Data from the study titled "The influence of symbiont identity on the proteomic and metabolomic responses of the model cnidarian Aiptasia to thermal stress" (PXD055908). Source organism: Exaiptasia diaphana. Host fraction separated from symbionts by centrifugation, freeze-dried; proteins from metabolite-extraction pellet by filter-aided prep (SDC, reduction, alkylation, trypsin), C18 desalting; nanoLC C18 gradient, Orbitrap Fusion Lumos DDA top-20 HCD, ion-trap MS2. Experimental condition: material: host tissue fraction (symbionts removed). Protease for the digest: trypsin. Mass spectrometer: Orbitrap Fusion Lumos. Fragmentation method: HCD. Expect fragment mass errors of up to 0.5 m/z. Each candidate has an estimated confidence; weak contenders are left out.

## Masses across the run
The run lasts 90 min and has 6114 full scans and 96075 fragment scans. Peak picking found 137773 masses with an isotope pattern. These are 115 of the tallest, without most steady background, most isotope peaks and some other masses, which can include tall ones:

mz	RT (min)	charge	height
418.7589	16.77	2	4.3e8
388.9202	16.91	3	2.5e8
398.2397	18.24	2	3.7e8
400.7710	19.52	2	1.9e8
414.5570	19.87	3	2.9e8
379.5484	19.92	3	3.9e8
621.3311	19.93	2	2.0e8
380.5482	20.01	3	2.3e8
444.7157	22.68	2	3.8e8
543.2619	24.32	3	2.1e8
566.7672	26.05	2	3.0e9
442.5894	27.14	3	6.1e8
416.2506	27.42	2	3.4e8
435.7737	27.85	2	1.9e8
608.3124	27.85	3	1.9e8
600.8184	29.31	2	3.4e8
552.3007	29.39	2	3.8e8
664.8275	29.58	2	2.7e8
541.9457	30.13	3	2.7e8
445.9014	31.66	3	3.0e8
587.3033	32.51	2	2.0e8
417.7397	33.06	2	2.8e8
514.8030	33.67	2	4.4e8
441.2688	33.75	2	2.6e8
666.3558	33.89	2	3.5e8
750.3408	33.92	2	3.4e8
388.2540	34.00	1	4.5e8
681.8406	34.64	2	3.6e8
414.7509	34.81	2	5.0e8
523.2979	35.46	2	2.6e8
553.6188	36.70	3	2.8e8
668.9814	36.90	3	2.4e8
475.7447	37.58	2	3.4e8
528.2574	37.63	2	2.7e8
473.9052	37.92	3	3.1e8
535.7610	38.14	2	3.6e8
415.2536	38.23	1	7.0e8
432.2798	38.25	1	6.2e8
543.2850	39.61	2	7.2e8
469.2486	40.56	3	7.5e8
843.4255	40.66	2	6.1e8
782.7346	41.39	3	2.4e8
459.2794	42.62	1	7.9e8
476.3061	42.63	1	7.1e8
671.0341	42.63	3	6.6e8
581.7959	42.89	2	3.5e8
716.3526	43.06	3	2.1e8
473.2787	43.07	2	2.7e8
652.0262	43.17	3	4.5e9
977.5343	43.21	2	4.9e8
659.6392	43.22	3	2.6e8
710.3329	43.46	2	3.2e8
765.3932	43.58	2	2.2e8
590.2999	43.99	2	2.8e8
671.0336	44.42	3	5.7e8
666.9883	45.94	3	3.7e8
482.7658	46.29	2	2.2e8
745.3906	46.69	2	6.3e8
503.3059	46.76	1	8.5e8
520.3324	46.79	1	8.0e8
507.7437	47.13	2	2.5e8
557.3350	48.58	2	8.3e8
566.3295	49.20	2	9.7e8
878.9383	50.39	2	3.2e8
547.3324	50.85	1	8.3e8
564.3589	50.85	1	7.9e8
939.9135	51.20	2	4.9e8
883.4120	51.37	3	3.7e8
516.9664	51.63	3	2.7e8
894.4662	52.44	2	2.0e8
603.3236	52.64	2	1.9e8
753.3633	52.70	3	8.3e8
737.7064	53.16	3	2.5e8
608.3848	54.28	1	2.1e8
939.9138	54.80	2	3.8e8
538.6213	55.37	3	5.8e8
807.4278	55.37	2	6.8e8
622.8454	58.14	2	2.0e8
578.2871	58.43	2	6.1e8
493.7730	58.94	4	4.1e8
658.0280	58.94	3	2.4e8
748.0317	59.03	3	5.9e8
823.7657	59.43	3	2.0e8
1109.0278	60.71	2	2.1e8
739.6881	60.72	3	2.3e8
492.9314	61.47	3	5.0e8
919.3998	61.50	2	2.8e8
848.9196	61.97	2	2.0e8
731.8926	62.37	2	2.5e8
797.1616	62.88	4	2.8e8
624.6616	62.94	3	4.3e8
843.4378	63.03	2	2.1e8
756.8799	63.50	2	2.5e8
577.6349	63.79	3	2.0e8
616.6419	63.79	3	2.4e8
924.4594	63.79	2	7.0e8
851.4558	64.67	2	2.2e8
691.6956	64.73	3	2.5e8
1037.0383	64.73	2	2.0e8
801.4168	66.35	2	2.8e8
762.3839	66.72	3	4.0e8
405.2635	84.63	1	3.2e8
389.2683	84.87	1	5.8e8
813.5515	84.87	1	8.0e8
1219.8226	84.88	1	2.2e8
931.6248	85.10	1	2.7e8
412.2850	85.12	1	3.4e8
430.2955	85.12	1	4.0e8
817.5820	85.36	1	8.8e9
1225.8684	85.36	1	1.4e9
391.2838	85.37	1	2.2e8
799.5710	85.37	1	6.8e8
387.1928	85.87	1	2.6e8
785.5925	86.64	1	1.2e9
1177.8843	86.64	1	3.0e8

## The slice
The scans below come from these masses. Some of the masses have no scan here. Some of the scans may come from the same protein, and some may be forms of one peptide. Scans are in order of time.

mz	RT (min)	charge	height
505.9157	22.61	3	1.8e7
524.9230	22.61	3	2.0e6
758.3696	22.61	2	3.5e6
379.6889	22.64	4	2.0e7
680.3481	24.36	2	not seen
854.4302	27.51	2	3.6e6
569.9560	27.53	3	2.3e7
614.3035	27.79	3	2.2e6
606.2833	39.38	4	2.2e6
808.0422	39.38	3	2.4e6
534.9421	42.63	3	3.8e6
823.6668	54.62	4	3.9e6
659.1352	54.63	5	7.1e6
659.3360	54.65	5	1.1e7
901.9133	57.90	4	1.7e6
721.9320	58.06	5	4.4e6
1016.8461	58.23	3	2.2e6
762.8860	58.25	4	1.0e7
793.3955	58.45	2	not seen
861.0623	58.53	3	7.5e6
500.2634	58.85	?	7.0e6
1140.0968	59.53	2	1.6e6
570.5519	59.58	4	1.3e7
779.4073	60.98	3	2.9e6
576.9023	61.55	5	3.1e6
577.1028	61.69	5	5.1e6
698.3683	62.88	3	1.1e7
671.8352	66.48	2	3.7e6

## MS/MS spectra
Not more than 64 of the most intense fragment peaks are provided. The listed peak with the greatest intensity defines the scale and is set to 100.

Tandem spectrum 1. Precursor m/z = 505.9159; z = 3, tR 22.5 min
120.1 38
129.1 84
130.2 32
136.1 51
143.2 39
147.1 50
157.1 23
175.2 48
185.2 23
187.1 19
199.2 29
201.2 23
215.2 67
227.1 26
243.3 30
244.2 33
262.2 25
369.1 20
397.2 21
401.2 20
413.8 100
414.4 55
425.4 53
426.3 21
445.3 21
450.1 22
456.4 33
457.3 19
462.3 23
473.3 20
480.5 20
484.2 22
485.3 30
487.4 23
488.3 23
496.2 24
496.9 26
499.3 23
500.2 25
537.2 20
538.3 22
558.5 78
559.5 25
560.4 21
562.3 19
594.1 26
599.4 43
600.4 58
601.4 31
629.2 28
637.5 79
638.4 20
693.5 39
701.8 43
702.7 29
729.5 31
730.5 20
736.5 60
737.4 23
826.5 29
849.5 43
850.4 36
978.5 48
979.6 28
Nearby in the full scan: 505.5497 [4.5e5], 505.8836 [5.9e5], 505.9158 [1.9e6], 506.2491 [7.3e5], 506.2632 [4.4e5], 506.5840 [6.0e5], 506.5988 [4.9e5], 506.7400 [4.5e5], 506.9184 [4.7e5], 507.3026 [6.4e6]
Fragment annotation: {"637.5": "y10 2+", "558.5": "y8 2+", "215.2": "a2", "736.5": "y5", "425.4": "y6 2+", "136.1": "immonium Y", "175.2": "y1", "978.5": "y7", "701.8": "y11 2+", "849.5": "y6", "599.4": "y4", "120.1": "immonium F", "485.3": "y3", "243.3": "b2 or y3 2+", "979.6": "y7 iso1", "594.1": "y9 2+", "500.2": "prec-H2O 3+", "737.4": "y5 iso1", "538.3": "b5", "401.2": "b4"}
Rank 1: LESAHEIHNFYR (confidence 99%)
Source protein: Spectrin alpha chain (A0A913XIN2)

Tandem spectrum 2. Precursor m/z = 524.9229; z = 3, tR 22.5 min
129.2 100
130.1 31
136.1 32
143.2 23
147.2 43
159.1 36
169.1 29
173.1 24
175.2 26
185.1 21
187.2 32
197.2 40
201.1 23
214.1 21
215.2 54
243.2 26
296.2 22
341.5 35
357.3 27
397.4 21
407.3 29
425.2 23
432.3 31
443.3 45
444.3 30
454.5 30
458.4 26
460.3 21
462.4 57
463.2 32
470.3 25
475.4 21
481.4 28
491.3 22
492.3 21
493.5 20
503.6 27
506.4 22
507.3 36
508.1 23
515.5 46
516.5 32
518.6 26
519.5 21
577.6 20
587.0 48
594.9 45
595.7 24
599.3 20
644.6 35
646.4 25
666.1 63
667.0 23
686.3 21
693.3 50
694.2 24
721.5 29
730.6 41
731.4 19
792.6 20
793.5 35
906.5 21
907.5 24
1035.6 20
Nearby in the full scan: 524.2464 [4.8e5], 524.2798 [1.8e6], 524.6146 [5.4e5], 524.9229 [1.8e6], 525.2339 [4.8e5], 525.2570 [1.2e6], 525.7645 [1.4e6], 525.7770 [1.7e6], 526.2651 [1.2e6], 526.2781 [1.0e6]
Relative to scan 1, this peptide measures about 57.02 Da heavier. Recurring here: that scan's y1 and y4. Shifted by that mass, divided by the ion's charge: scan 1's y5 to 793.5, y6 to 906.5, y7 to 1035.6, y8 2+ to 587.0, y10 2+ to 666.1.
Fragment annotation: {"666.1": "y10 2+", "215.2": "a2", "587.0": "y8 2+", "730.6": "y11 2+", "793.5": "y5", "136.1": "immonium Y", "518.6": "y7 2+", "175.2": "y1", "243.2": "b2 or y3 2+", "906.5": "y6", "397.4": "y5 2+", "1035.6": "y7", "599.3": "y4"}
Rank 1: LESAHEIH(+57.02)NFYR (confidence 75%)
Source protein: Spectrin alpha chain (A0A913XIN2), if the peptide is right

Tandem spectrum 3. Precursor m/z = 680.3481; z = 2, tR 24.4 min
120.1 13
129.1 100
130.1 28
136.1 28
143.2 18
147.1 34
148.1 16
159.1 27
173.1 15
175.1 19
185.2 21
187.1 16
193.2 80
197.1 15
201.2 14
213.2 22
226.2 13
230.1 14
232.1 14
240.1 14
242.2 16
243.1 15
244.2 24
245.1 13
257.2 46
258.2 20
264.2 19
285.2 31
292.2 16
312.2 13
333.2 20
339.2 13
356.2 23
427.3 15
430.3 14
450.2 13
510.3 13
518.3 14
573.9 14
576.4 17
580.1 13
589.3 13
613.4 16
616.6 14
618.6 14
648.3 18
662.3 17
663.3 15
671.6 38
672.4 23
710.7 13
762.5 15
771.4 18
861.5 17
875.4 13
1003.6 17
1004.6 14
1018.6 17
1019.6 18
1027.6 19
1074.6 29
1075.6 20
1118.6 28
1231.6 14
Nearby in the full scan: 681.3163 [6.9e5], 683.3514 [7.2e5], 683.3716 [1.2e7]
Fragment annotation: {"129.1": "y1-H2O", "671.6": "prec-H2O 2+", "147.1": "y1", "159.1": "immonium W", "244.2": "b2", "356.2": "b3-NH3 or y3-H2O", "242.2": "y2-H2O", "616.6": "y11 2+", "1231.6": "y11", "226.2": "b2-H2O"}
Rank 1: QDEIVSAWGNLK (confidence 80%)
Source protein: Spectrin alpha chain (A0A913XIN2), if the peptide is right

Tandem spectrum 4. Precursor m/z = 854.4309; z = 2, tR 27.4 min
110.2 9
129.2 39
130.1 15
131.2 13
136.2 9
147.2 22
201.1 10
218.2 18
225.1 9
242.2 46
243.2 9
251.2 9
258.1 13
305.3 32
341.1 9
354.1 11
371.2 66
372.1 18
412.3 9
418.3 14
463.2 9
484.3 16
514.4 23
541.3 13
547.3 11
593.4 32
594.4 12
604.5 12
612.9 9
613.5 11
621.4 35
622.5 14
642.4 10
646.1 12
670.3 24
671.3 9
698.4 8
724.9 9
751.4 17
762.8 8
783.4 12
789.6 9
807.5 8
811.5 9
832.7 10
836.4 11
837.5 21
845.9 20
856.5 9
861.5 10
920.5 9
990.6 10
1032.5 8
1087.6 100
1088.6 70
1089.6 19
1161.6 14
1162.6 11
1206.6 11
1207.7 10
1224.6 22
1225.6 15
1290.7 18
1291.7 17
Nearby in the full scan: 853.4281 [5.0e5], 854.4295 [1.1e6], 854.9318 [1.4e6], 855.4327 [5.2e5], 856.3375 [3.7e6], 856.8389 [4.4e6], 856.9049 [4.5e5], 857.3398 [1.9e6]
Fragment annotation: {"1087.6": "y10", "1088.6": "y10 iso1", "371.2": "b3", "242.2": "b2", "129.2": "y1-H2O", "621.4": "b5", "593.4": "a5", "305.3": "y3", "1224.6": "y11", "147.2": "y1", "218.2": "y2", "1290.7": "b11", "372.1": "b3 iso1", "1291.7": "b11 iso1", "484.3": "b4", "1225.6": "y11 iso1", "418.3": "y4", "1161.6": "b10", "622.5": "b5 iso1", "604.5": "b5-NH3", "1206.6": "y11-H2O", "354.1": "b3-NH3", "1162.6": "b10 iso1", "547.3": "y5", "861.5": "y8", "990.6": "y9", "225.1": "b2-NH3", "612.9": "y11 2+", "110.2": "immonium H", "1032.5": "b9"}
Rank 1: LQEIHPENAEEISAK (confidence 99%)
Source protein: Spectrin alpha chain (A0A913XIN2)

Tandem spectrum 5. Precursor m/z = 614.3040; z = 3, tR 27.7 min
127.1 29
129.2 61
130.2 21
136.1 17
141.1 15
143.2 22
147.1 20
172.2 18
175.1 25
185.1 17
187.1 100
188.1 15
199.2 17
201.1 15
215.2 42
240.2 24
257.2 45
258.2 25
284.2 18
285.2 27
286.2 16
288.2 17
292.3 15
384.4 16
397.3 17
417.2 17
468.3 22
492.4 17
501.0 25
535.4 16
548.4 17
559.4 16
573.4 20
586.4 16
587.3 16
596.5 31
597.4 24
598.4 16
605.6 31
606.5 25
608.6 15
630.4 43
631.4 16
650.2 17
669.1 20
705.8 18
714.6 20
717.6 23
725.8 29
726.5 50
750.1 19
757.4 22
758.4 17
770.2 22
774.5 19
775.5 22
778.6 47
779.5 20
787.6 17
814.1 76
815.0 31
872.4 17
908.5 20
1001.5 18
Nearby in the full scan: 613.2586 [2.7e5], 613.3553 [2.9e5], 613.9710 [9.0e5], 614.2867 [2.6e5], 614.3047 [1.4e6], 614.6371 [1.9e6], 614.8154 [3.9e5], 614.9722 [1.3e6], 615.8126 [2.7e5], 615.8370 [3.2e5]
Fragment annotation: {"187.1": "a2", "814.1": "y14 2+", "129.2": "y1-H2O", "778.6": "y13 2+", "215.2": "b2", "714.6": "y11 2+", "147.1": "y1", "750.1": "y12 2+", "1001.5": "y7", "284.2": "y2", "872.4": "y6", "608.6": "prec-H2O 3+"}
Rank 1: DVAGAEALLEHH(+57.02)QEHK (confidence 25%); else DVAGAEALLEH(+57.02)HQEHK (confidence 20%); else DVAGAEALLEHHQE(+57.02)HK (confidence 20%)
Too few site-determining ions to place the modification firmly.
Source protein: Spectrin alpha chain (A0A913XIN2), if the peptide is right

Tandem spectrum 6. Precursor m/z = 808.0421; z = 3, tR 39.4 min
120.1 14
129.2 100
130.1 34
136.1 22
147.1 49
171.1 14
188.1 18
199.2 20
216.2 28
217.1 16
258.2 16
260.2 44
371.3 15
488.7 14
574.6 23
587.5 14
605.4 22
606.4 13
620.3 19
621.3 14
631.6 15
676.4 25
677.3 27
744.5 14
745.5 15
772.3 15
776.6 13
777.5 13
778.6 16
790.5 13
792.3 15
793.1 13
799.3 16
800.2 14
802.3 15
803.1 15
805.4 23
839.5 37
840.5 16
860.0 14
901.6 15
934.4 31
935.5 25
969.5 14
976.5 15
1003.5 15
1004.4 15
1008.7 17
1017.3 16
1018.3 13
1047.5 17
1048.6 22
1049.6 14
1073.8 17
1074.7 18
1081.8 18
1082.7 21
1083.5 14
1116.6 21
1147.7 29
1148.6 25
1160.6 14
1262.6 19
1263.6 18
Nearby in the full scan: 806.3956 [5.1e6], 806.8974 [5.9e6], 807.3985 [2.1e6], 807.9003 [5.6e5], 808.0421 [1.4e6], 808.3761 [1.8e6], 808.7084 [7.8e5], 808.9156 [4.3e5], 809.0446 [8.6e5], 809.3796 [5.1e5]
Fragment annotation: {"129.2": "y1-H2O", "147.1": "y1", "260.2": "y2", "839.5": "y7", "934.4": "b8", "1147.7": "y20 2+ or y10", "677.3": "b6", "676.4": "y6", "574.6": "y10 2+", "805.4": "b7", "605.4": "y5", "136.1": "immonium Y", "1262.6": "y11", "620.3": "b5", "1263.6": "y11 iso1", "1047.5": "b9", "840.5": "y7 iso1", "1017.3": "y18 2+ or b18 2+", "802.3": "prec-H2O 3+", "792.3": "b14 2+", "976.5": "y8", "371.3": "y3-H2O", "120.1": "immonium F", "1160.6": "b10"}
Rank 1: KFNDDGQELIDGNHYASEEIK (confidence 99%)
Source protein: Spectrin alpha chain (A0A913XIN2)

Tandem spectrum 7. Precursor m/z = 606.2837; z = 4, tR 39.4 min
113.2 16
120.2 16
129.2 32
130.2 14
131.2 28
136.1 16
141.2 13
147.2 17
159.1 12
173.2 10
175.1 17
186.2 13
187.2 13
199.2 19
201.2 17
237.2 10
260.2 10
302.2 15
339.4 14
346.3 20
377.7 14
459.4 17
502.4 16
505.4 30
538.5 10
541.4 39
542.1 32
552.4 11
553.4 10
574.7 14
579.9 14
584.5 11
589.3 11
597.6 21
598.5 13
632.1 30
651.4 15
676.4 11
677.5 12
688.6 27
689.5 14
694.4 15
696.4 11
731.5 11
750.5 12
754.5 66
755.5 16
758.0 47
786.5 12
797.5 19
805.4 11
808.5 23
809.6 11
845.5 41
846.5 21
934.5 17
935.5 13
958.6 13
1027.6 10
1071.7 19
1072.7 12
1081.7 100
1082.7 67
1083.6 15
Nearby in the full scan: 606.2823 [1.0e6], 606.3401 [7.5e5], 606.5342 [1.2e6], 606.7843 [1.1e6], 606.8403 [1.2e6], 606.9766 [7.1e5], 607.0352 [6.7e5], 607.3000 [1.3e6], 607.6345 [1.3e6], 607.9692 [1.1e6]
Same neutral mass as scan 6, in a different charge state and at about the same time. Recurring here: scan 6's b6, b7, b8, y1, y2, y6 and y10 2+.
Fragment annotation: {"1081.7": "b19 2+", "129.2": "y1-H2O", "505.4": "b4", "632.1": "y11 2+", "688.6": "y12 2+", "934.5": "b8", "147.2": "y1", "120.2": "immonium F", "136.1": "immonium Y", "574.7": "y10 2+", "935.5": "b8 iso1", "677.5": "b6", "805.4": "b7", "676.4": "y6", "260.2": "y2"}
Rank 1: KFNDDGQELIDGNHYASEEIK (confidence 99%)
Source protein: Spectrin alpha chain (A0A913XIN2)

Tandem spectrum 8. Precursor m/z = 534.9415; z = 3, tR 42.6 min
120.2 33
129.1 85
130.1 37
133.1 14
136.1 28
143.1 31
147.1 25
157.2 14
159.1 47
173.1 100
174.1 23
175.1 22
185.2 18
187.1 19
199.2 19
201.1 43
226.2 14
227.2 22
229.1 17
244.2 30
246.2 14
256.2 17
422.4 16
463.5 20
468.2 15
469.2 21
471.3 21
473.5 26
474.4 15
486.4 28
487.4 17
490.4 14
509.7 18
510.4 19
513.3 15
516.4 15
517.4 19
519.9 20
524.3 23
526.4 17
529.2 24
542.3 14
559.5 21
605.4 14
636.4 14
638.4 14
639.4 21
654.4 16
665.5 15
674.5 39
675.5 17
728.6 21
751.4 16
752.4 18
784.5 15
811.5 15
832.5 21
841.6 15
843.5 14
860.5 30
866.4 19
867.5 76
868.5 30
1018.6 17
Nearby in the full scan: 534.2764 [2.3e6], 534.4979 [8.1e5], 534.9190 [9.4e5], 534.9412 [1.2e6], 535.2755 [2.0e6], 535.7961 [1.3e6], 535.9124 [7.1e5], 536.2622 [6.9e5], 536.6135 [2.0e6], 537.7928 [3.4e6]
Fragment annotation: {"129.1": "y1-H2O", "159.1": "immonium W", "674.5": "y6", "244.2": "b2", "860.5": "y7", "147.1": "y1", "529.2": "prec-H2O 3+", "559.5": "y10 2+", "675.5": "y6 iso1", "1018.6": "y9", "654.4": "b6-H2O", "468.2": "b4-H2O", "843.5": "y7-NH3", "226.2": "b2-H2O"}
Rank 1: QDEIVSAWGNLKDK (confidence 90%)
Source protein: Spectrin alpha chain (A0A913XIN2)

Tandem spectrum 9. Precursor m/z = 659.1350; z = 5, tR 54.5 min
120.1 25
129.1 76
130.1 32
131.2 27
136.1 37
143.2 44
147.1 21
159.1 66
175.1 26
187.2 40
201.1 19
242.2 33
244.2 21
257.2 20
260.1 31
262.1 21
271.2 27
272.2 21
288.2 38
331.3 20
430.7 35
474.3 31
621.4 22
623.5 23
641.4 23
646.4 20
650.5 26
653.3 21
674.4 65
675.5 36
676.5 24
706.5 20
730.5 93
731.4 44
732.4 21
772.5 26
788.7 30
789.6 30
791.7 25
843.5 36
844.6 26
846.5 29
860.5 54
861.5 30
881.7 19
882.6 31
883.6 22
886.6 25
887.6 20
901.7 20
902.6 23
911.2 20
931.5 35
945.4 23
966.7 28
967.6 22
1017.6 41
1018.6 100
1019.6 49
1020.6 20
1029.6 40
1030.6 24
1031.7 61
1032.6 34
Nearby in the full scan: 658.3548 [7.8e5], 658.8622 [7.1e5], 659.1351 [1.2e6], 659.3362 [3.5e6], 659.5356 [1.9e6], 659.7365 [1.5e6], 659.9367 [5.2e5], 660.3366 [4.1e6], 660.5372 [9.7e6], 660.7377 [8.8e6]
Relative to scan 4, the neutral mass is about 1583.79 Da heavier. The peaks in common include that scan's b2, b5 and y1.
Fragment annotation: {"1018.6": "y9", "129.1": "y1-H2O", "159.1": "immonium W", "674.4": "y6", "1031.7": "b18 2+", "860.5": "y7", "1019.6": "y9 iso1", "1017.6": "y27 3+", "675.5": "y6 iso1", "931.5": "y8", "242.2": "b2", "861.5": "y7 iso1", "945.4": "y17 2+", "621.4": "b5", "244.2": "y2-H2O", "262.1": "y2", "147.1": "y1", "901.7": "y16 2+"}
Rank 1: LQEIHPENAEEISAKQDEIVSAWGNLKDK (confidence 90%)
Source protein: Spectrin alpha chain (A0A913XIN2)

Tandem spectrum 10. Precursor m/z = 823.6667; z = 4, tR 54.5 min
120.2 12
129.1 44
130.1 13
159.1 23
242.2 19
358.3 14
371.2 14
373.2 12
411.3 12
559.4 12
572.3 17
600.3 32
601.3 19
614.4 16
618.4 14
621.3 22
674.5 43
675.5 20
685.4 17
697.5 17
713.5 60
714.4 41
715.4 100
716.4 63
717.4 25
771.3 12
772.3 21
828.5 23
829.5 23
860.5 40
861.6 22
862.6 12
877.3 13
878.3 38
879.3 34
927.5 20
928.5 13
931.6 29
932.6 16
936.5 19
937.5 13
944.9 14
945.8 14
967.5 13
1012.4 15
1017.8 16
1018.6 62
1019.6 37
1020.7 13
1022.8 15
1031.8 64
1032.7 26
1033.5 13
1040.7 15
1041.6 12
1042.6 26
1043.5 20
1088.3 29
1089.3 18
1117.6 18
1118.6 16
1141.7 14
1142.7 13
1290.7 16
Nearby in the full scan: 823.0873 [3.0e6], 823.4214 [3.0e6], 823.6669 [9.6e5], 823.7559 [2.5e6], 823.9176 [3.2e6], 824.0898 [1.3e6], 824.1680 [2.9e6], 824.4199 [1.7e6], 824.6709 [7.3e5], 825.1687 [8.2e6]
Same neutral mass as scan 9, at another charge and at about the same time. Shared peaks include that scan's b2, b5, b18 2+, y6, y7, y8, y9 and y27 3+.
Fragment annotation: {"1031.8": "b18 2+", "1018.6": "y9", "129.1": "y1-H2O", "674.5": "y6", "860.5": "y7", "1019.6": "y9 iso1", "600.3": "y5-NH3", "931.6": "y8", "1088.3": "b19 2+", "159.1": "immonium W", "829.5": "b7-H2O", "621.3": "b5", "861.6": "y7 iso1", "675.5": "y6 iso1", "242.2": "b2", "1117.6": "y10", "932.6": "y8 iso1", "1118.6": "y10 iso1", "1290.7": "b11", "1017.8": "y27 3+", "944.9": "y17 2+", "371.2": "b3", "373.2": "y3-NH3", "559.4": "y10 2+"}
Rank 1: LQEIHPENAEEISAKQDEIVSAWGNLKDK (confidence 99%)
Source protein: Spectrin alpha chain (A0A913XIN2)

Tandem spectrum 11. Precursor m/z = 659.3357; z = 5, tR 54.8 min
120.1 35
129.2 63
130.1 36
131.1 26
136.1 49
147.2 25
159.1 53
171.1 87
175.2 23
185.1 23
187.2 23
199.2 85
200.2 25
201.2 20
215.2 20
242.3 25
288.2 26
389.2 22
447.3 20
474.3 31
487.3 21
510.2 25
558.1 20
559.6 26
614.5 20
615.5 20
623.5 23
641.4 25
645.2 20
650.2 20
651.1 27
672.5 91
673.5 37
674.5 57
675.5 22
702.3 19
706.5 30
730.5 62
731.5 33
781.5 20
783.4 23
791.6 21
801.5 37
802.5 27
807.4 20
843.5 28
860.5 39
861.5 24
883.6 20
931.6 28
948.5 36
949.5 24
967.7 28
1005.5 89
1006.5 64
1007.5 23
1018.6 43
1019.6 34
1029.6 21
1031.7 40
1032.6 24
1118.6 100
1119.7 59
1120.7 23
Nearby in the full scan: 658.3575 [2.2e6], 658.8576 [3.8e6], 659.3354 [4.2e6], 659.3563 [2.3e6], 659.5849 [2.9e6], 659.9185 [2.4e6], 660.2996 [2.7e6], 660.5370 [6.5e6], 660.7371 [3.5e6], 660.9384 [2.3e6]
Fragment annotation: {"129.2": "y1-H2O", "674.5": "y6", "159.1": "immonium W", "1018.6": "y9", "1031.7": "b18 2+", "860.5": "y7", "1019.6": "y9 iso1", "843.5": "y7-NH3", "931.6": "y8", "559.6": "y10 2+", "147.2": "y1", "242.3": "b2", "861.5": "y7 iso1", "675.5": "y6 iso1", "781.5": "b14 2+"}
Rank 1: LQEIHPENAEEISAKQDEIVSAWGNLKDK at M+1 (confidence 98%)
Source protein: Spectrin alpha chain (A0A913XIN2)

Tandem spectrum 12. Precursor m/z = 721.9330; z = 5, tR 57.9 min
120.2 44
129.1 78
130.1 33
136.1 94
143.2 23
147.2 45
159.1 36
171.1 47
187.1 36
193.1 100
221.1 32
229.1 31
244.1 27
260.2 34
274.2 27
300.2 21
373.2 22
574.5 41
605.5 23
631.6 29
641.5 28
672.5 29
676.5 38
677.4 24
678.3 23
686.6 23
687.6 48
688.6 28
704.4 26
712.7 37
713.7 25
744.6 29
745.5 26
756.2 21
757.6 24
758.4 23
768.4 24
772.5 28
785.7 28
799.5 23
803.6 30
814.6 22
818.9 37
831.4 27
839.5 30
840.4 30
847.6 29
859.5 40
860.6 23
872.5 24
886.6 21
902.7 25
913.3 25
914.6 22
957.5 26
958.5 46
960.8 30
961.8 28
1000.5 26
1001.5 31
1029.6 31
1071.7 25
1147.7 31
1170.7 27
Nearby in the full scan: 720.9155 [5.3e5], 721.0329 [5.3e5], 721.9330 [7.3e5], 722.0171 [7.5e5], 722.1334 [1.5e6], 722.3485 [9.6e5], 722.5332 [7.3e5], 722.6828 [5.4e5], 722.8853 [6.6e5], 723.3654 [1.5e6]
Fragment annotation: {"193.1": "a2", "136.1": "immonium Y", "129.1": "y1-H2O", "147.2": "y1", "120.2": "immonium F", "574.5": "y10 2+", "676.5": "y6", "260.2": "y2", "221.1": "b2", "1147.7": "y10", "1029.6": "y27 3+", "839.5": "y7", "957.5": "y25 3+", "605.5": "y5"}
Rank 1: GYIDASEDGFKKFNDDGQELIDGNHYASEEIK at M+1 (confidence 90%)
Source protein: Spectrin alpha chain (A0A913XIN2)

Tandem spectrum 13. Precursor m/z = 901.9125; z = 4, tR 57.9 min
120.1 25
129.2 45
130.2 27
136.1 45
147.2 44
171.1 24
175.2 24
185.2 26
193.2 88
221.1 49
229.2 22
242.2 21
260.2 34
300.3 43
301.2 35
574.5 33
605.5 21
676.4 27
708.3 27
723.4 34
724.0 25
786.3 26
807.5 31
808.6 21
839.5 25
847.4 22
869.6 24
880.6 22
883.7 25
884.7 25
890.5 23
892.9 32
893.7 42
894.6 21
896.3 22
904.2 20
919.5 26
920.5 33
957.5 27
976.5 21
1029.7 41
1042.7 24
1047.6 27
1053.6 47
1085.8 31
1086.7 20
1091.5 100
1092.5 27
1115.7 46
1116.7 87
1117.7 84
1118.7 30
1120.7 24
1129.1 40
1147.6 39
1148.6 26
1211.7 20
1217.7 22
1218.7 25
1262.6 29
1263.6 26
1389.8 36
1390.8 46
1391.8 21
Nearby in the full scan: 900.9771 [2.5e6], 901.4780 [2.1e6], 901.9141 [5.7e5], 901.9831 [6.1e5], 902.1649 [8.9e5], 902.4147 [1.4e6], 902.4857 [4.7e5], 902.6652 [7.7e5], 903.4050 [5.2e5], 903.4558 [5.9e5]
Relative to scan 7, the neutral mass is about 1182.52 Da heavier. Recurring here: scan 7's y1, y2, y6 and y10 2+.
Fragment annotation: {"1091.5": "y29 3+", "193.2": "a2", "221.1": "b2", "1115.7": "b20 2+", "136.1": "immonium Y", "129.2": "y1-H2O", "147.2": "y1", "1129.1": "y30 3+", "1147.6": "y10", "260.2": "y2", "574.5": "y10 2+", "1262.6": "y11", "708.3": "a7", "957.5": "y25 3+", "676.4": "y6", "1263.6": "y11 iso1", "1148.6": "y10 iso1", "839.5": "y7", "120.1": "immonium F", "890.5": "b9-H2O", "605.5": "y5", "976.5": "y8", "242.2": "y2-H2O", "1211.7": "y21 2+"}
Rank 1: GYIDASEDGFKKFNDDGQELIDGNHYASEEIK (confidence 90%)
Source protein: Spectrin alpha chain (A0A913XIN2)

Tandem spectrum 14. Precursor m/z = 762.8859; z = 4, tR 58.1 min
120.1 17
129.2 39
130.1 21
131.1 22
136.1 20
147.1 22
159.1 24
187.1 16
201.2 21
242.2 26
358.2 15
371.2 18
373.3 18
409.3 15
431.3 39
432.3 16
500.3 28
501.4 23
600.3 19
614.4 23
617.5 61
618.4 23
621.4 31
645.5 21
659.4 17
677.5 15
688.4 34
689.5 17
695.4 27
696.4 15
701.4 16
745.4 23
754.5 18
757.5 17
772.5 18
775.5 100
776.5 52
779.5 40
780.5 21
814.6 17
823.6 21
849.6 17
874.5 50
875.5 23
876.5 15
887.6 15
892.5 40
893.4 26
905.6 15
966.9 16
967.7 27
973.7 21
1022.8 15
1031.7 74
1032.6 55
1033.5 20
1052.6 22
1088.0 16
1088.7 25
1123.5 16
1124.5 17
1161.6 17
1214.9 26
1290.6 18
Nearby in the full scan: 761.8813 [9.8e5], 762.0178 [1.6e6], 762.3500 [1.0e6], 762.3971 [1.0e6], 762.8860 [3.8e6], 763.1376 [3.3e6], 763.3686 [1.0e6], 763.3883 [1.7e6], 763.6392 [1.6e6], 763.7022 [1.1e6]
Relative to scan 10, the neutral mass is about 243.12 Da lighter. Recurring here: scan 10's b2, b3, b5, b11, b18 2+ and b19 2+. Moved by the same mass: scan 10's y6 to 431.3 (y4 here), y7 to 617.5 (y5 here), y8 to 688.4 (y6 here), y9 to 775.5 (y7 here), y10 to 874.5 (y8 here).
Fragment annotation: {"775.5": "y7", "1031.7": "b18 2+", "617.5": "y5", "776.5": "y7 iso1", "874.5": "y8", "892.5": "b24 3+", "129.2": "y1-H2O", "431.3": "y4", "688.4": "y6", "621.4": "b5", "1214.9": "y22 2+", "242.2": "b2", "159.1": "immonium W", "875.5": "y8 iso1", "618.4": "y5 iso1", "147.1": "y1", "823.6": "y15 2+", "600.3": "y5-NH3", "371.2": "b3", "1290.6": "b11", "689.5": "y6 iso1", "1161.6": "b10", "814.6": "y15-H2O 2+", "1088.0": "b19 2+", "701.4": "b6-NH3"}
Rank 1: LQEIHPENAEEISAKQDEIVSAWGNLK (confidence 99%)
Source protein: Spectrin alpha chain (A0A913XIN2)

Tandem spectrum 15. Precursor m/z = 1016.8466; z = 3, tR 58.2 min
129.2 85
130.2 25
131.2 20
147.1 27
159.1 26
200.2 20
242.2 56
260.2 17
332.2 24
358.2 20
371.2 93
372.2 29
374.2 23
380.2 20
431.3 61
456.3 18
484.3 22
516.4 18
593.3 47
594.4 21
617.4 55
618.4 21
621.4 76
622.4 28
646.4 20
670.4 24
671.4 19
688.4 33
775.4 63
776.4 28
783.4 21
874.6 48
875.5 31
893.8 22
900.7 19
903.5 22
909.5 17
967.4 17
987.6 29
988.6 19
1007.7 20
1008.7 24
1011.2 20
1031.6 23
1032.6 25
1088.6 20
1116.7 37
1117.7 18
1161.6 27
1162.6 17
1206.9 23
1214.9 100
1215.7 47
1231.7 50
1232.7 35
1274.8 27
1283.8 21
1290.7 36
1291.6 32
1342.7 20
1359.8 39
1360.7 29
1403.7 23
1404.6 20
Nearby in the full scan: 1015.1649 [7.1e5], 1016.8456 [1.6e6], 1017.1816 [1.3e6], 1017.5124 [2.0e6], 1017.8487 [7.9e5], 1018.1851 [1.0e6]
The same neutral mass as scan 14, in a different charge state and at about the same time. Recurring here: that scan's b18 2+, y1, y4, y5, y6, y7, y8 and y22 2+.
Fragment annotation: {"1214.9": "y22 2+", "371.2": "b3", "129.2": "y1-H2O", "621.4": "b5", "775.4": "y7", "431.3": "y4", "242.2": "b2", "617.4": "y5", "1231.7": "y11", "874.6": "y8", "593.3": "a5", "1359.8": "y12", "1116.7": "y10", "1290.7": "b11", "1232.7": "y11 iso1", "688.4": "y6", "1291.6": "b11 iso1", "875.5": "y8 iso1", "1360.7": "y12 iso1", "987.6": "y9", "372.2": "b3 iso1", "776.4": "y7 iso1", "622.4": "b5 iso1", "1161.6": "b10", "147.1": "y1", "159.1": "immonium W", "1032.6": "b9", "670.4": "y6-H2O", "1403.7": "b12", "1031.6": "b18 2+", "374.2": "y3", "893.8": "y24 3+", "484.3": "b4", "618.4": "y5 iso1", "1011.2": "prec-H2O 3+", "1342.7": "y12-NH3", "1404.6": "b12 iso1", "900.7": "b16-H2O 2+", "988.6": "y9 iso1", "456.3": "a4", "1117.7": "y10 iso1", "967.4": "b17 2+", "1162.6": "b10 iso1", "909.5": "b16 2+", "260.2": "y2"}
Rank 1: LQEIHPENAEEISAKQDEIVSAWGNLK (confidence 99%)
Source protein: Spectrin alpha chain (A0A913XIN2)

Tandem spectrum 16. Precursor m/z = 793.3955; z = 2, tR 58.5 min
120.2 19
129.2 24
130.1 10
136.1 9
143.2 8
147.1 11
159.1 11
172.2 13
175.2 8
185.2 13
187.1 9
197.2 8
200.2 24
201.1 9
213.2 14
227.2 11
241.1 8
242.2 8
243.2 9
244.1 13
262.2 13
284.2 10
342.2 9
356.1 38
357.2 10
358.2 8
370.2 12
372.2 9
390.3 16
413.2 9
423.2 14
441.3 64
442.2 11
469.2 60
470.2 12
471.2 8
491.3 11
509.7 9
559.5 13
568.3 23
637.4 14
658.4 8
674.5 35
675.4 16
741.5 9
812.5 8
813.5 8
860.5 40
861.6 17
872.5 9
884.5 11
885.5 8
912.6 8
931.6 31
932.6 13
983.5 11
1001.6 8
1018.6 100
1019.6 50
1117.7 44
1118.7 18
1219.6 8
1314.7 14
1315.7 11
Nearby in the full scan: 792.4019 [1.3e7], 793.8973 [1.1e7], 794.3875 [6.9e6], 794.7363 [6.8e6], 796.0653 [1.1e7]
Relative to scan 8, this peptide measures about 17.03 Da lighter. Recurring here: scan 8's y1, y6, y7, y9 and y10 2+. Shifted by that mass: that scan's b2 to 227.2.
Fragment annotation: {"1018.6": "y9", "441.3": "a4", "469.2": "b4", "1019.6": "y9 iso1", "1117.7": "y10", "860.5": "y7", "356.1": "b3", "674.5": "y6", "931.6": "y8", "129.2": "y1-H2O", "568.3": "b5", "1118.7": "y10 iso1", "861.6": "y7 iso1", "390.3": "y3", "675.4": "y6 iso1", "637.4": "b6-H2O", "932.6": "y8 iso1", "262.2": "y2", "559.5": "y10 2+", "470.2": "b4 iso1", "159.1": "immonium W", "227.2": "b2", "884.5": "a8", "147.1": "y1", "357.2": "b3 iso1", "372.2": "y3-H2O", "912.6": "b8", "1001.6": "y9-NH3"}
Rank 1: (-17.03)-QDEIVSAWGNLKDK (confidence 99%)
Source protein: Spectrin alpha chain (A0A913XIN2)

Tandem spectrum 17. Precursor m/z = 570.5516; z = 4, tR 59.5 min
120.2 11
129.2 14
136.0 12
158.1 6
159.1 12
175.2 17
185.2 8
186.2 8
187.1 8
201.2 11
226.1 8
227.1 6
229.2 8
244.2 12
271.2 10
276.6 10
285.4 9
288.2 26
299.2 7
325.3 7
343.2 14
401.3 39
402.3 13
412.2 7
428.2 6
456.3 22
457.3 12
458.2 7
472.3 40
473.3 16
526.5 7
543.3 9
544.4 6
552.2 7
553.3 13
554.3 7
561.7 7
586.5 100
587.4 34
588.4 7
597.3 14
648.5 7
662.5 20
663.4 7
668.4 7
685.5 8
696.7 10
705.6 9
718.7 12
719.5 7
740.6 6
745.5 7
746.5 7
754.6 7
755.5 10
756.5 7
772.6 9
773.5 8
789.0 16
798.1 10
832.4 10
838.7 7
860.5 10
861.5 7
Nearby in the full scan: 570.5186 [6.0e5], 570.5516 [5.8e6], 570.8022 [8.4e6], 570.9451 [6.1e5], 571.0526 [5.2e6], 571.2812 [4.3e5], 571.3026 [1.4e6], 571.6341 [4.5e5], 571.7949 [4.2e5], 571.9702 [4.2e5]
Fragment annotation: {"586.5": "y5", "472.3": "y4", "401.3": "y3", "587.4": "y5 iso1", "288.2": "y2", "456.3": "b4", "662.5": "b12 2+", "175.2": "y1", "473.3": "y4 iso1", "789.0": "b15-H2O 2+", "343.2": "b3", "402.3": "y3 iso1", "244.2": "b2", "136.0": "immonium Y", "201.2": "y3 2+", "860.5": "b8", "832.4": "a8", "798.1": "b15 2+", "755.5": "y7-NH3", "271.2": "y2-NH3", "772.6": "y7", "543.3": "b5", "226.1": "b2-H2O", "685.5": "y6", "861.5": "b8 iso1", "325.3": "b3-H2O", "158.1": "y1-NH3"}
Rank 1: DKVLSSDDYGKDLASVNALLR (confidence 99%)
Source protein: Spectrin alpha chain (A0A913XIN2)

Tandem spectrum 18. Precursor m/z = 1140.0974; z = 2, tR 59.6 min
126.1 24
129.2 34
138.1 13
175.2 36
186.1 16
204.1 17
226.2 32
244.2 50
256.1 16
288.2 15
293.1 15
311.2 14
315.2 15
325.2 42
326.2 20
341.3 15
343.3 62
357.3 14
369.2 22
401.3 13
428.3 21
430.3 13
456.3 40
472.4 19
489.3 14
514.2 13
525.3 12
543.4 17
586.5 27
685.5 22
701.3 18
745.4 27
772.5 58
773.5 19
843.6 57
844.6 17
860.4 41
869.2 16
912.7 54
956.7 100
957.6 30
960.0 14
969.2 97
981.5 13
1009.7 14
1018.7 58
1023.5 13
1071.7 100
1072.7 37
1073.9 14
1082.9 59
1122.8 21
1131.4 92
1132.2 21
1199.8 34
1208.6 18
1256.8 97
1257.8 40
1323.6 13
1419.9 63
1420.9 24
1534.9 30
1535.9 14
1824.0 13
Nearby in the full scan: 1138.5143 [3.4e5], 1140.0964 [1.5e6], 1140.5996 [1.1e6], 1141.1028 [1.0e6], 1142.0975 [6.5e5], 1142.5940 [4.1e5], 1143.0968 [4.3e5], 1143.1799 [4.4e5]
Same neutral mass as scan 17, in a different charge state and at about the same time. The peaks in common include scan 17's b8, y1, y2, y3, y4, y5, y6 and y7.
Fragment annotation: {"1071.7": "y10", "956.7": "y9", "969.2": "y18 2+", "1256.8": "y12", "1131.4": "prec-H2O 2+", "1419.9": "y13", "343.3": "b3", "1082.9": "y20 2+", "772.5": "y7", "1018.7": "y19 2+", "843.6": "y8", "912.7": "y17 2+", "244.2": "b2", "325.2": "b3-H2O", "860.4": "b8", "456.3": "b4", "1257.8": "y12 iso1", "1072.7": "y10 iso1", "175.2": "y1", "1199.8": "y11", "226.2": "b2-H2O", "957.6": "y9 iso1", "1534.9": "y14", "586.5": "y5", "745.4": "b7", "1420.9": "y13 iso1", "685.5": "y6", "428.3": "a4", "773.5": "y7 iso1", "472.4": "y4", "1208.6": "b11", "844.6": "y8 iso1", "543.4": "b5", "869.2": "y16 2+", "315.2": "a3", "288.2": "y2", "1009.7": "y19-H2O 2+", "1535.9": "y14 iso1", "1023.5": "b9", "1824.0": "y17", "401.3": "y3", "1323.6": "b12", "525.3": "b5-H2O"}
Rank 1: DKVLSSDDYGKDLASVNALLR (confidence 99%)
Source protein: Spectrin alpha chain (A0A913XIN2)

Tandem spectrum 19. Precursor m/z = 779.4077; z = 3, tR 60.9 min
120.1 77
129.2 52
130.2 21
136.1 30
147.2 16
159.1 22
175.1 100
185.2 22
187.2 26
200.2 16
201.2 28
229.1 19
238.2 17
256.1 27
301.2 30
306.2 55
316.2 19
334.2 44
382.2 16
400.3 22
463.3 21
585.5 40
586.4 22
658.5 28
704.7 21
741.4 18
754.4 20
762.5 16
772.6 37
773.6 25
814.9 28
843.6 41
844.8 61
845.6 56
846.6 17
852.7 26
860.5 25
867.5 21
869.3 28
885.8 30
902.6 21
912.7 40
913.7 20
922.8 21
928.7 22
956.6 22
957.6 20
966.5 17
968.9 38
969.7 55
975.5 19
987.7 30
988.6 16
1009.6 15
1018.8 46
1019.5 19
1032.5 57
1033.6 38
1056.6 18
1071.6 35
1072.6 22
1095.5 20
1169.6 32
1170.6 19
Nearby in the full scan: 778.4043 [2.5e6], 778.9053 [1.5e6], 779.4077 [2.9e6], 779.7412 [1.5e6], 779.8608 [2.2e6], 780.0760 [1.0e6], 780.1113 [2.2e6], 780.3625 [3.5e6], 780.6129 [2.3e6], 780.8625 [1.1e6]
Fragment annotation: {"175.1": "y1", "1018.8": "y19 2+", "843.6": "y8", "912.7": "y17 2+", "968.9": "b18 2+ or y18 2+", "772.6": "y7", "1071.6": "y10", "301.2": "b2", "136.1": "immonium Y", "869.3": "y16 2+", "586.4": "y5", "400.3": "b3", "1072.6": "y10 iso1", "956.6": "y9", "382.2": "b3-H2O", "1009.6": "y19-H2O 2+"}
Rank 1: (+57.02)-DKVLSSDDYGKDLASVNALLR (confidence 50%); else D(+57.02)KVLSSDDYGKDLASVNALLR (confidence 20%); else DK(+57.02)VLSSDDYGKDLASVNALLR (confidence 5%)
Too few site-determining ions to place the modification firmly.
Source protein: Spectrin alpha chain (A0A913XIN2), if the peptide is right

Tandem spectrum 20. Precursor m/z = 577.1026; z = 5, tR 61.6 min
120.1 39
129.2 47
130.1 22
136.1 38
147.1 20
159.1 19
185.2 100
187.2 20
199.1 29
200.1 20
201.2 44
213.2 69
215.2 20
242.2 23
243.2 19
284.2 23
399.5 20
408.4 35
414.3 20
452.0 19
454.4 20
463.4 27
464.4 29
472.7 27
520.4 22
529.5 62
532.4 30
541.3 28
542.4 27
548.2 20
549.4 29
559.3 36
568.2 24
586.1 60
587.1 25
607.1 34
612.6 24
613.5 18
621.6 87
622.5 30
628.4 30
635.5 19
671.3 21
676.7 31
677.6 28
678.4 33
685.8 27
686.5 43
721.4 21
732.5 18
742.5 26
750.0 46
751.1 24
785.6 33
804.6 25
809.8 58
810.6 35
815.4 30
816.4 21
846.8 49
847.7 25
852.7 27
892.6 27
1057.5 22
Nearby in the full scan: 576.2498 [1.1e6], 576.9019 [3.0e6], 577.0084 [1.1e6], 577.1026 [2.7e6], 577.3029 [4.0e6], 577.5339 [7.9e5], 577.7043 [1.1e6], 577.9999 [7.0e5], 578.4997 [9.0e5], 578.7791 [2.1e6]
Fragment annotation: {"185.2": "a2", "621.6": "y10 2+", "213.2": "b2", "529.5": "y8 2+", "586.1": "y9 2+", "129.2": "y1-H2O", "750.0": "y13 2+", "408.4": "y6 2+", "607.1": "b11 2+", "785.6": "y14 2+", "678.4": "y5", "815.4": "y6", "628.4": "a6", "549.4": "b10 2+", "541.3": "y4 or b5", "852.7": "y23 3+", "892.6": "y16 2+", "284.2": "y2", "1057.5": "y8", "721.4": "y12 2+", "147.1": "y1", "454.4": "b4"}
Rank 1: VLIQSDELAKDVAGAEALLEHHQEHK at M+1 (confidence 99%)
Source protein: Spectrin alpha chain (A0A913XIN2)

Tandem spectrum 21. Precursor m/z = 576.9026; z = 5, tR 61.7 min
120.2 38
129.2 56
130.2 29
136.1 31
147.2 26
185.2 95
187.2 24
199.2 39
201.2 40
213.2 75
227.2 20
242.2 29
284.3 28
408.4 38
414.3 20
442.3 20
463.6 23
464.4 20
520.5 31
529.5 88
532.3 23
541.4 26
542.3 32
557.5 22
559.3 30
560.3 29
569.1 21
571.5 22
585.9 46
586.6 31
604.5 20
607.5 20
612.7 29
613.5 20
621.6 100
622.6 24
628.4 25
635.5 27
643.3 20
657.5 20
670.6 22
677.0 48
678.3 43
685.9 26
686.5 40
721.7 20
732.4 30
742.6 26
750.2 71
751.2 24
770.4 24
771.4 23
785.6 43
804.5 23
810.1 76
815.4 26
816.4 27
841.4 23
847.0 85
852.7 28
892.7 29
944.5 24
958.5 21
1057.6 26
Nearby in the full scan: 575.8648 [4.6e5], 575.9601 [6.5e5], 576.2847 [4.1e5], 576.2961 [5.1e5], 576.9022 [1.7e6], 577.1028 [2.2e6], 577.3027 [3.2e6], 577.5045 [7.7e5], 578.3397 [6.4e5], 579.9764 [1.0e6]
Fragment annotation: {"621.6": "y10 2+", "185.2": "a2", "529.5": "y8 2+", "810.1": "y22 3+", "213.2": "b2", "750.2": "y13 2+", "129.2": "y1-H2O", "585.9": "y9 2+", "785.6": "y14 2+", "678.3": "y5", "408.4": "y6 2+", "892.7": "y16 2+", "284.3": "y2", "852.7": "y23 3+", "1057.6": "y8", "147.2": "y1", "541.4": "y4 or b5", "685.9": "y11 2+", "815.4": "y6", "742.6": "y20 3+", "628.4": "a6", "944.5": "y7", "721.7": "y12 2+"}
Rank 1: VLIQSDELAKDVAGAEALLEHHQEHK (confidence 99%)
Source protein: Spectrin alpha chain (A0A913XIN2)

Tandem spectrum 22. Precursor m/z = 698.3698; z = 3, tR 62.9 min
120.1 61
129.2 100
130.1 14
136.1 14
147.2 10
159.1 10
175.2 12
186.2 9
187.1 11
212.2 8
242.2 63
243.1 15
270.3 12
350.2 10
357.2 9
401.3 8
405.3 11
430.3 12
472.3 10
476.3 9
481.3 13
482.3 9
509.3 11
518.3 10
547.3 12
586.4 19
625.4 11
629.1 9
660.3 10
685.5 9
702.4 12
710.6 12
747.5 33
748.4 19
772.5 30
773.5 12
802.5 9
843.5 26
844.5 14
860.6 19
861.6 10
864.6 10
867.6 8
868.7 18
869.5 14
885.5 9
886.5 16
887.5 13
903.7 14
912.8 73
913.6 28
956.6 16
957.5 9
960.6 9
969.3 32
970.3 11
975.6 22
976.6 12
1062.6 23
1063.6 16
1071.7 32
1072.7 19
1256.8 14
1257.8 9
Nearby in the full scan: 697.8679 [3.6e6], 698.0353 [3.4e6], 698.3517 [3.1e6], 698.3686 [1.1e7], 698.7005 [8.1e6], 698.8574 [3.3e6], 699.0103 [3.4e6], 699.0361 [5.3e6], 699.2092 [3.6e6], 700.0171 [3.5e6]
Against scan 17, the neutral mass is about 186.09 Da lighter. The peaks in common include scan 17's y1, y3, y4, y5, y6 and y7. Shifted by that mass: scan 17's b4 to 270.3 (b2 here), b5 to 357.2 (b3 here).
Fragment annotation: {"129.2": "a1", "912.8": "y17 2+", "242.2": "a2", "969.3": "y18 2+", "1071.7": "y10", "772.5": "y7", "843.5": "y8", "1072.7": "y10 iso1", "586.4": "y5", "956.6": "y9", "136.1": "immonium Y", "844.5": "y8 iso1", "903.7": "b17 2+ or y17-H2O 2+", "1256.8": "y12", "270.3": "b2", "175.2": "y1", "773.5": "y7 iso1", "710.6": "y13 2+", "472.3": "y4", "957.5": "y9 iso1", "802.5": "b15-H2O 2+", "685.5": "y6", "1257.8": "y12 iso1", "357.2": "b3", "629.1": "y12 2+", "401.3": "y3"}
Rank 1: (+57.02)-VLSSDDYGKDLASVNALLR (confidence 85%)
Source protein: Spectrin alpha chain (A0A913XIN2)

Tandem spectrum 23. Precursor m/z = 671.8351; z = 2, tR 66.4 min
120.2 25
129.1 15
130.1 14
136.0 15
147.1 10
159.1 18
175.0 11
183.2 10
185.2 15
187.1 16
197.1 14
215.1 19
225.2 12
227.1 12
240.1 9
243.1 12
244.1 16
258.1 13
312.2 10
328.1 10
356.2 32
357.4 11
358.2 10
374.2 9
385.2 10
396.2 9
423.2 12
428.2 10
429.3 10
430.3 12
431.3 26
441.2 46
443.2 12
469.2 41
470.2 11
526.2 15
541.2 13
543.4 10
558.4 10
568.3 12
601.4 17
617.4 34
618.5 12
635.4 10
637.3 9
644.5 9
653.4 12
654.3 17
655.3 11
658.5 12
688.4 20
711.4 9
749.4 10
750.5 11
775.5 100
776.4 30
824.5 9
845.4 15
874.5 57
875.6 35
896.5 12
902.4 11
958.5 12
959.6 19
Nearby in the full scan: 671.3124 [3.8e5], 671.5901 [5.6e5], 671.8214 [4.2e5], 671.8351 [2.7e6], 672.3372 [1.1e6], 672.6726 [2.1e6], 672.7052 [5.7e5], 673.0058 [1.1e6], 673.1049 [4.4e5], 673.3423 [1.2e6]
Against scan 16, the neutral mass is about 243.12 Da lighter. Recurring here: scan 16's b2, b3, b4, b5 and y1. Shifted by that mass: scan 16's y6 to 431.3 (y4 here), y7 to 617.4 (y5 here), y8 to 688.4 (y6 here), y9 to 775.5 (y7 here), y10 to 874.5 (y8 here).
Fragment annotation: {"775.5": "y7", "874.5": "y8", "441.2": "a4", "469.2": "b4", "875.6": "y8 iso1", "617.4": "y5", "356.2": "b3", "776.4": "y7 iso1", "431.3": "y4", "688.4": "y6", "159.1": "immonium W", "129.1": "y1-H2O", "568.3": "b5", "618.5": "y5 iso1", "227.1": "b2", "470.2": "b4 iso1", "147.1": "y1", "328.1": "a3", "637.3": "b6-H2O", "374.2": "y3"}
Rank 1: (-17.03)-QDEIVSAWGNLK (confidence 99%)
Source protein: Spectrin alpha chain (A0A913XIN2)

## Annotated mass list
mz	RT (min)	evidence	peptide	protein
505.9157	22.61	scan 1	LESAHEIHNFYR	Spectrin alpha chain (A0A913XIN2)
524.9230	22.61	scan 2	LESAHEIH(+57.02)NFYR (uncertain)	Spectrin alpha chain (A0A913XIN2), if the peptide is right
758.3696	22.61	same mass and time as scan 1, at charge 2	LESAHEIHNFYR	Spectrin alpha chain (A0A913XIN2)
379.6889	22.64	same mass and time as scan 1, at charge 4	LESAHEIHNFYR	Spectrin alpha chain (A0A913XIN2)
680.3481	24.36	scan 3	QDEIVSAWGNLK (uncertain)	Spectrin alpha chain (A0A913XIN2), if the peptide is right
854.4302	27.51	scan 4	LQEIHPENAEEISAK	Spectrin alpha chain (A0A913XIN2)
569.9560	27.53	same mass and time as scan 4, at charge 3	LQEIHPENAEEISAK	Spectrin alpha chain (A0A913XIN2)
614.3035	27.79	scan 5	DVAGAEALLEHH(+57.02)QEHK (only a guess)	Spectrin alpha chain (A0A913XIN2), if the peptide is right
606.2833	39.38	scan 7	KFNDDGQELIDGNHYASEEIK	Spectrin alpha chain (A0A913XIN2)
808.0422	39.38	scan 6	KFNDDGQELIDGNHYASEEIK	Spectrin alpha chain (A0A913XIN2)
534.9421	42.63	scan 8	QDEIVSAWGNLKDK	Spectrin alpha chain (A0A913XIN2)
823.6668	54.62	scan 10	LQEIHPENAEEISAKQDEIVSAWGNLKDK	Spectrin alpha chain (A0A913XIN2)
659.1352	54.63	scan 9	LQEIHPENAEEISAKQDEIVSAWGNLKDK	Spectrin alpha chain (A0A913XIN2)
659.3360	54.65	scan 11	LQEIHPENAEEISAKQDEIVSAWGNLKDK at M+1	Spectrin alpha chain (A0A913XIN2)
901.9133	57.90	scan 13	GYIDASEDGFKKFNDDGQELIDGNHYASEEIK	Spectrin alpha chain (A0A913XIN2)
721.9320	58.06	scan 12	GYIDASEDGFKKFNDDGQELIDGNHYASEEIK at M+1	Spectrin alpha chain (A0A913XIN2)
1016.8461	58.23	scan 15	LQEIHPENAEEISAKQDEIVSAWGNLK	Spectrin alpha chain (A0A913XIN2)
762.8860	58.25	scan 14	LQEIHPENAEEISAKQDEIVSAWGNLK	Spectrin alpha chain (A0A913XIN2)
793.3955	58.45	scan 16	(-17.03)-QDEIVSAWGNLKDK	Spectrin alpha chain (A0A913XIN2)
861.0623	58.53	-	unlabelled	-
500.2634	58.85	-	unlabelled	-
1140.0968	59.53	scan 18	DKVLSSDDYGKDLASVNALLR	Spectrin alpha chain (A0A913XIN2)
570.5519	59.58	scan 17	DKVLSSDDYGKDLASVNALLR	Spectrin alpha chain (A0A913XIN2)
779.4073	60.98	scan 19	(+57.02)-DKVLSSDDYGKDLASVNALLR (only a guess)	Spectrin alpha chain (A0A913XIN2), if the peptide is right
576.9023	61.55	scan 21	VLIQSDELAKDVAGAEALLEHHQEHK	Spectrin alpha chain (A0A913XIN2)
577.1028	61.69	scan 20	VLIQSDELAKDVAGAEALLEHHQEHK at M+1	Spectrin alpha chain (A0A913XIN2)
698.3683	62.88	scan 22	(+57.02)-VLSSDDYGKDLASVNALLR	Spectrin alpha chain (A0A913XIN2)
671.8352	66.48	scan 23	(-17.03)-QDEIVSAWGNLK	Spectrin alpha chain (A0A913XIN2)

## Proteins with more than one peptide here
- Scans 1, 4, 6, 7, 8, 9, 10, 11, 12, 13, 14, 15, 16, 17, 18, 20, 21, 22 and 23: 11 peptides of Spectrin alpha chain (A0A913XIN2). These scans cover residues 255-266, 279-299, 325-353 and 386-443 of its 2413 residues. Scans 2, 3, 5 and 19 may belong here too.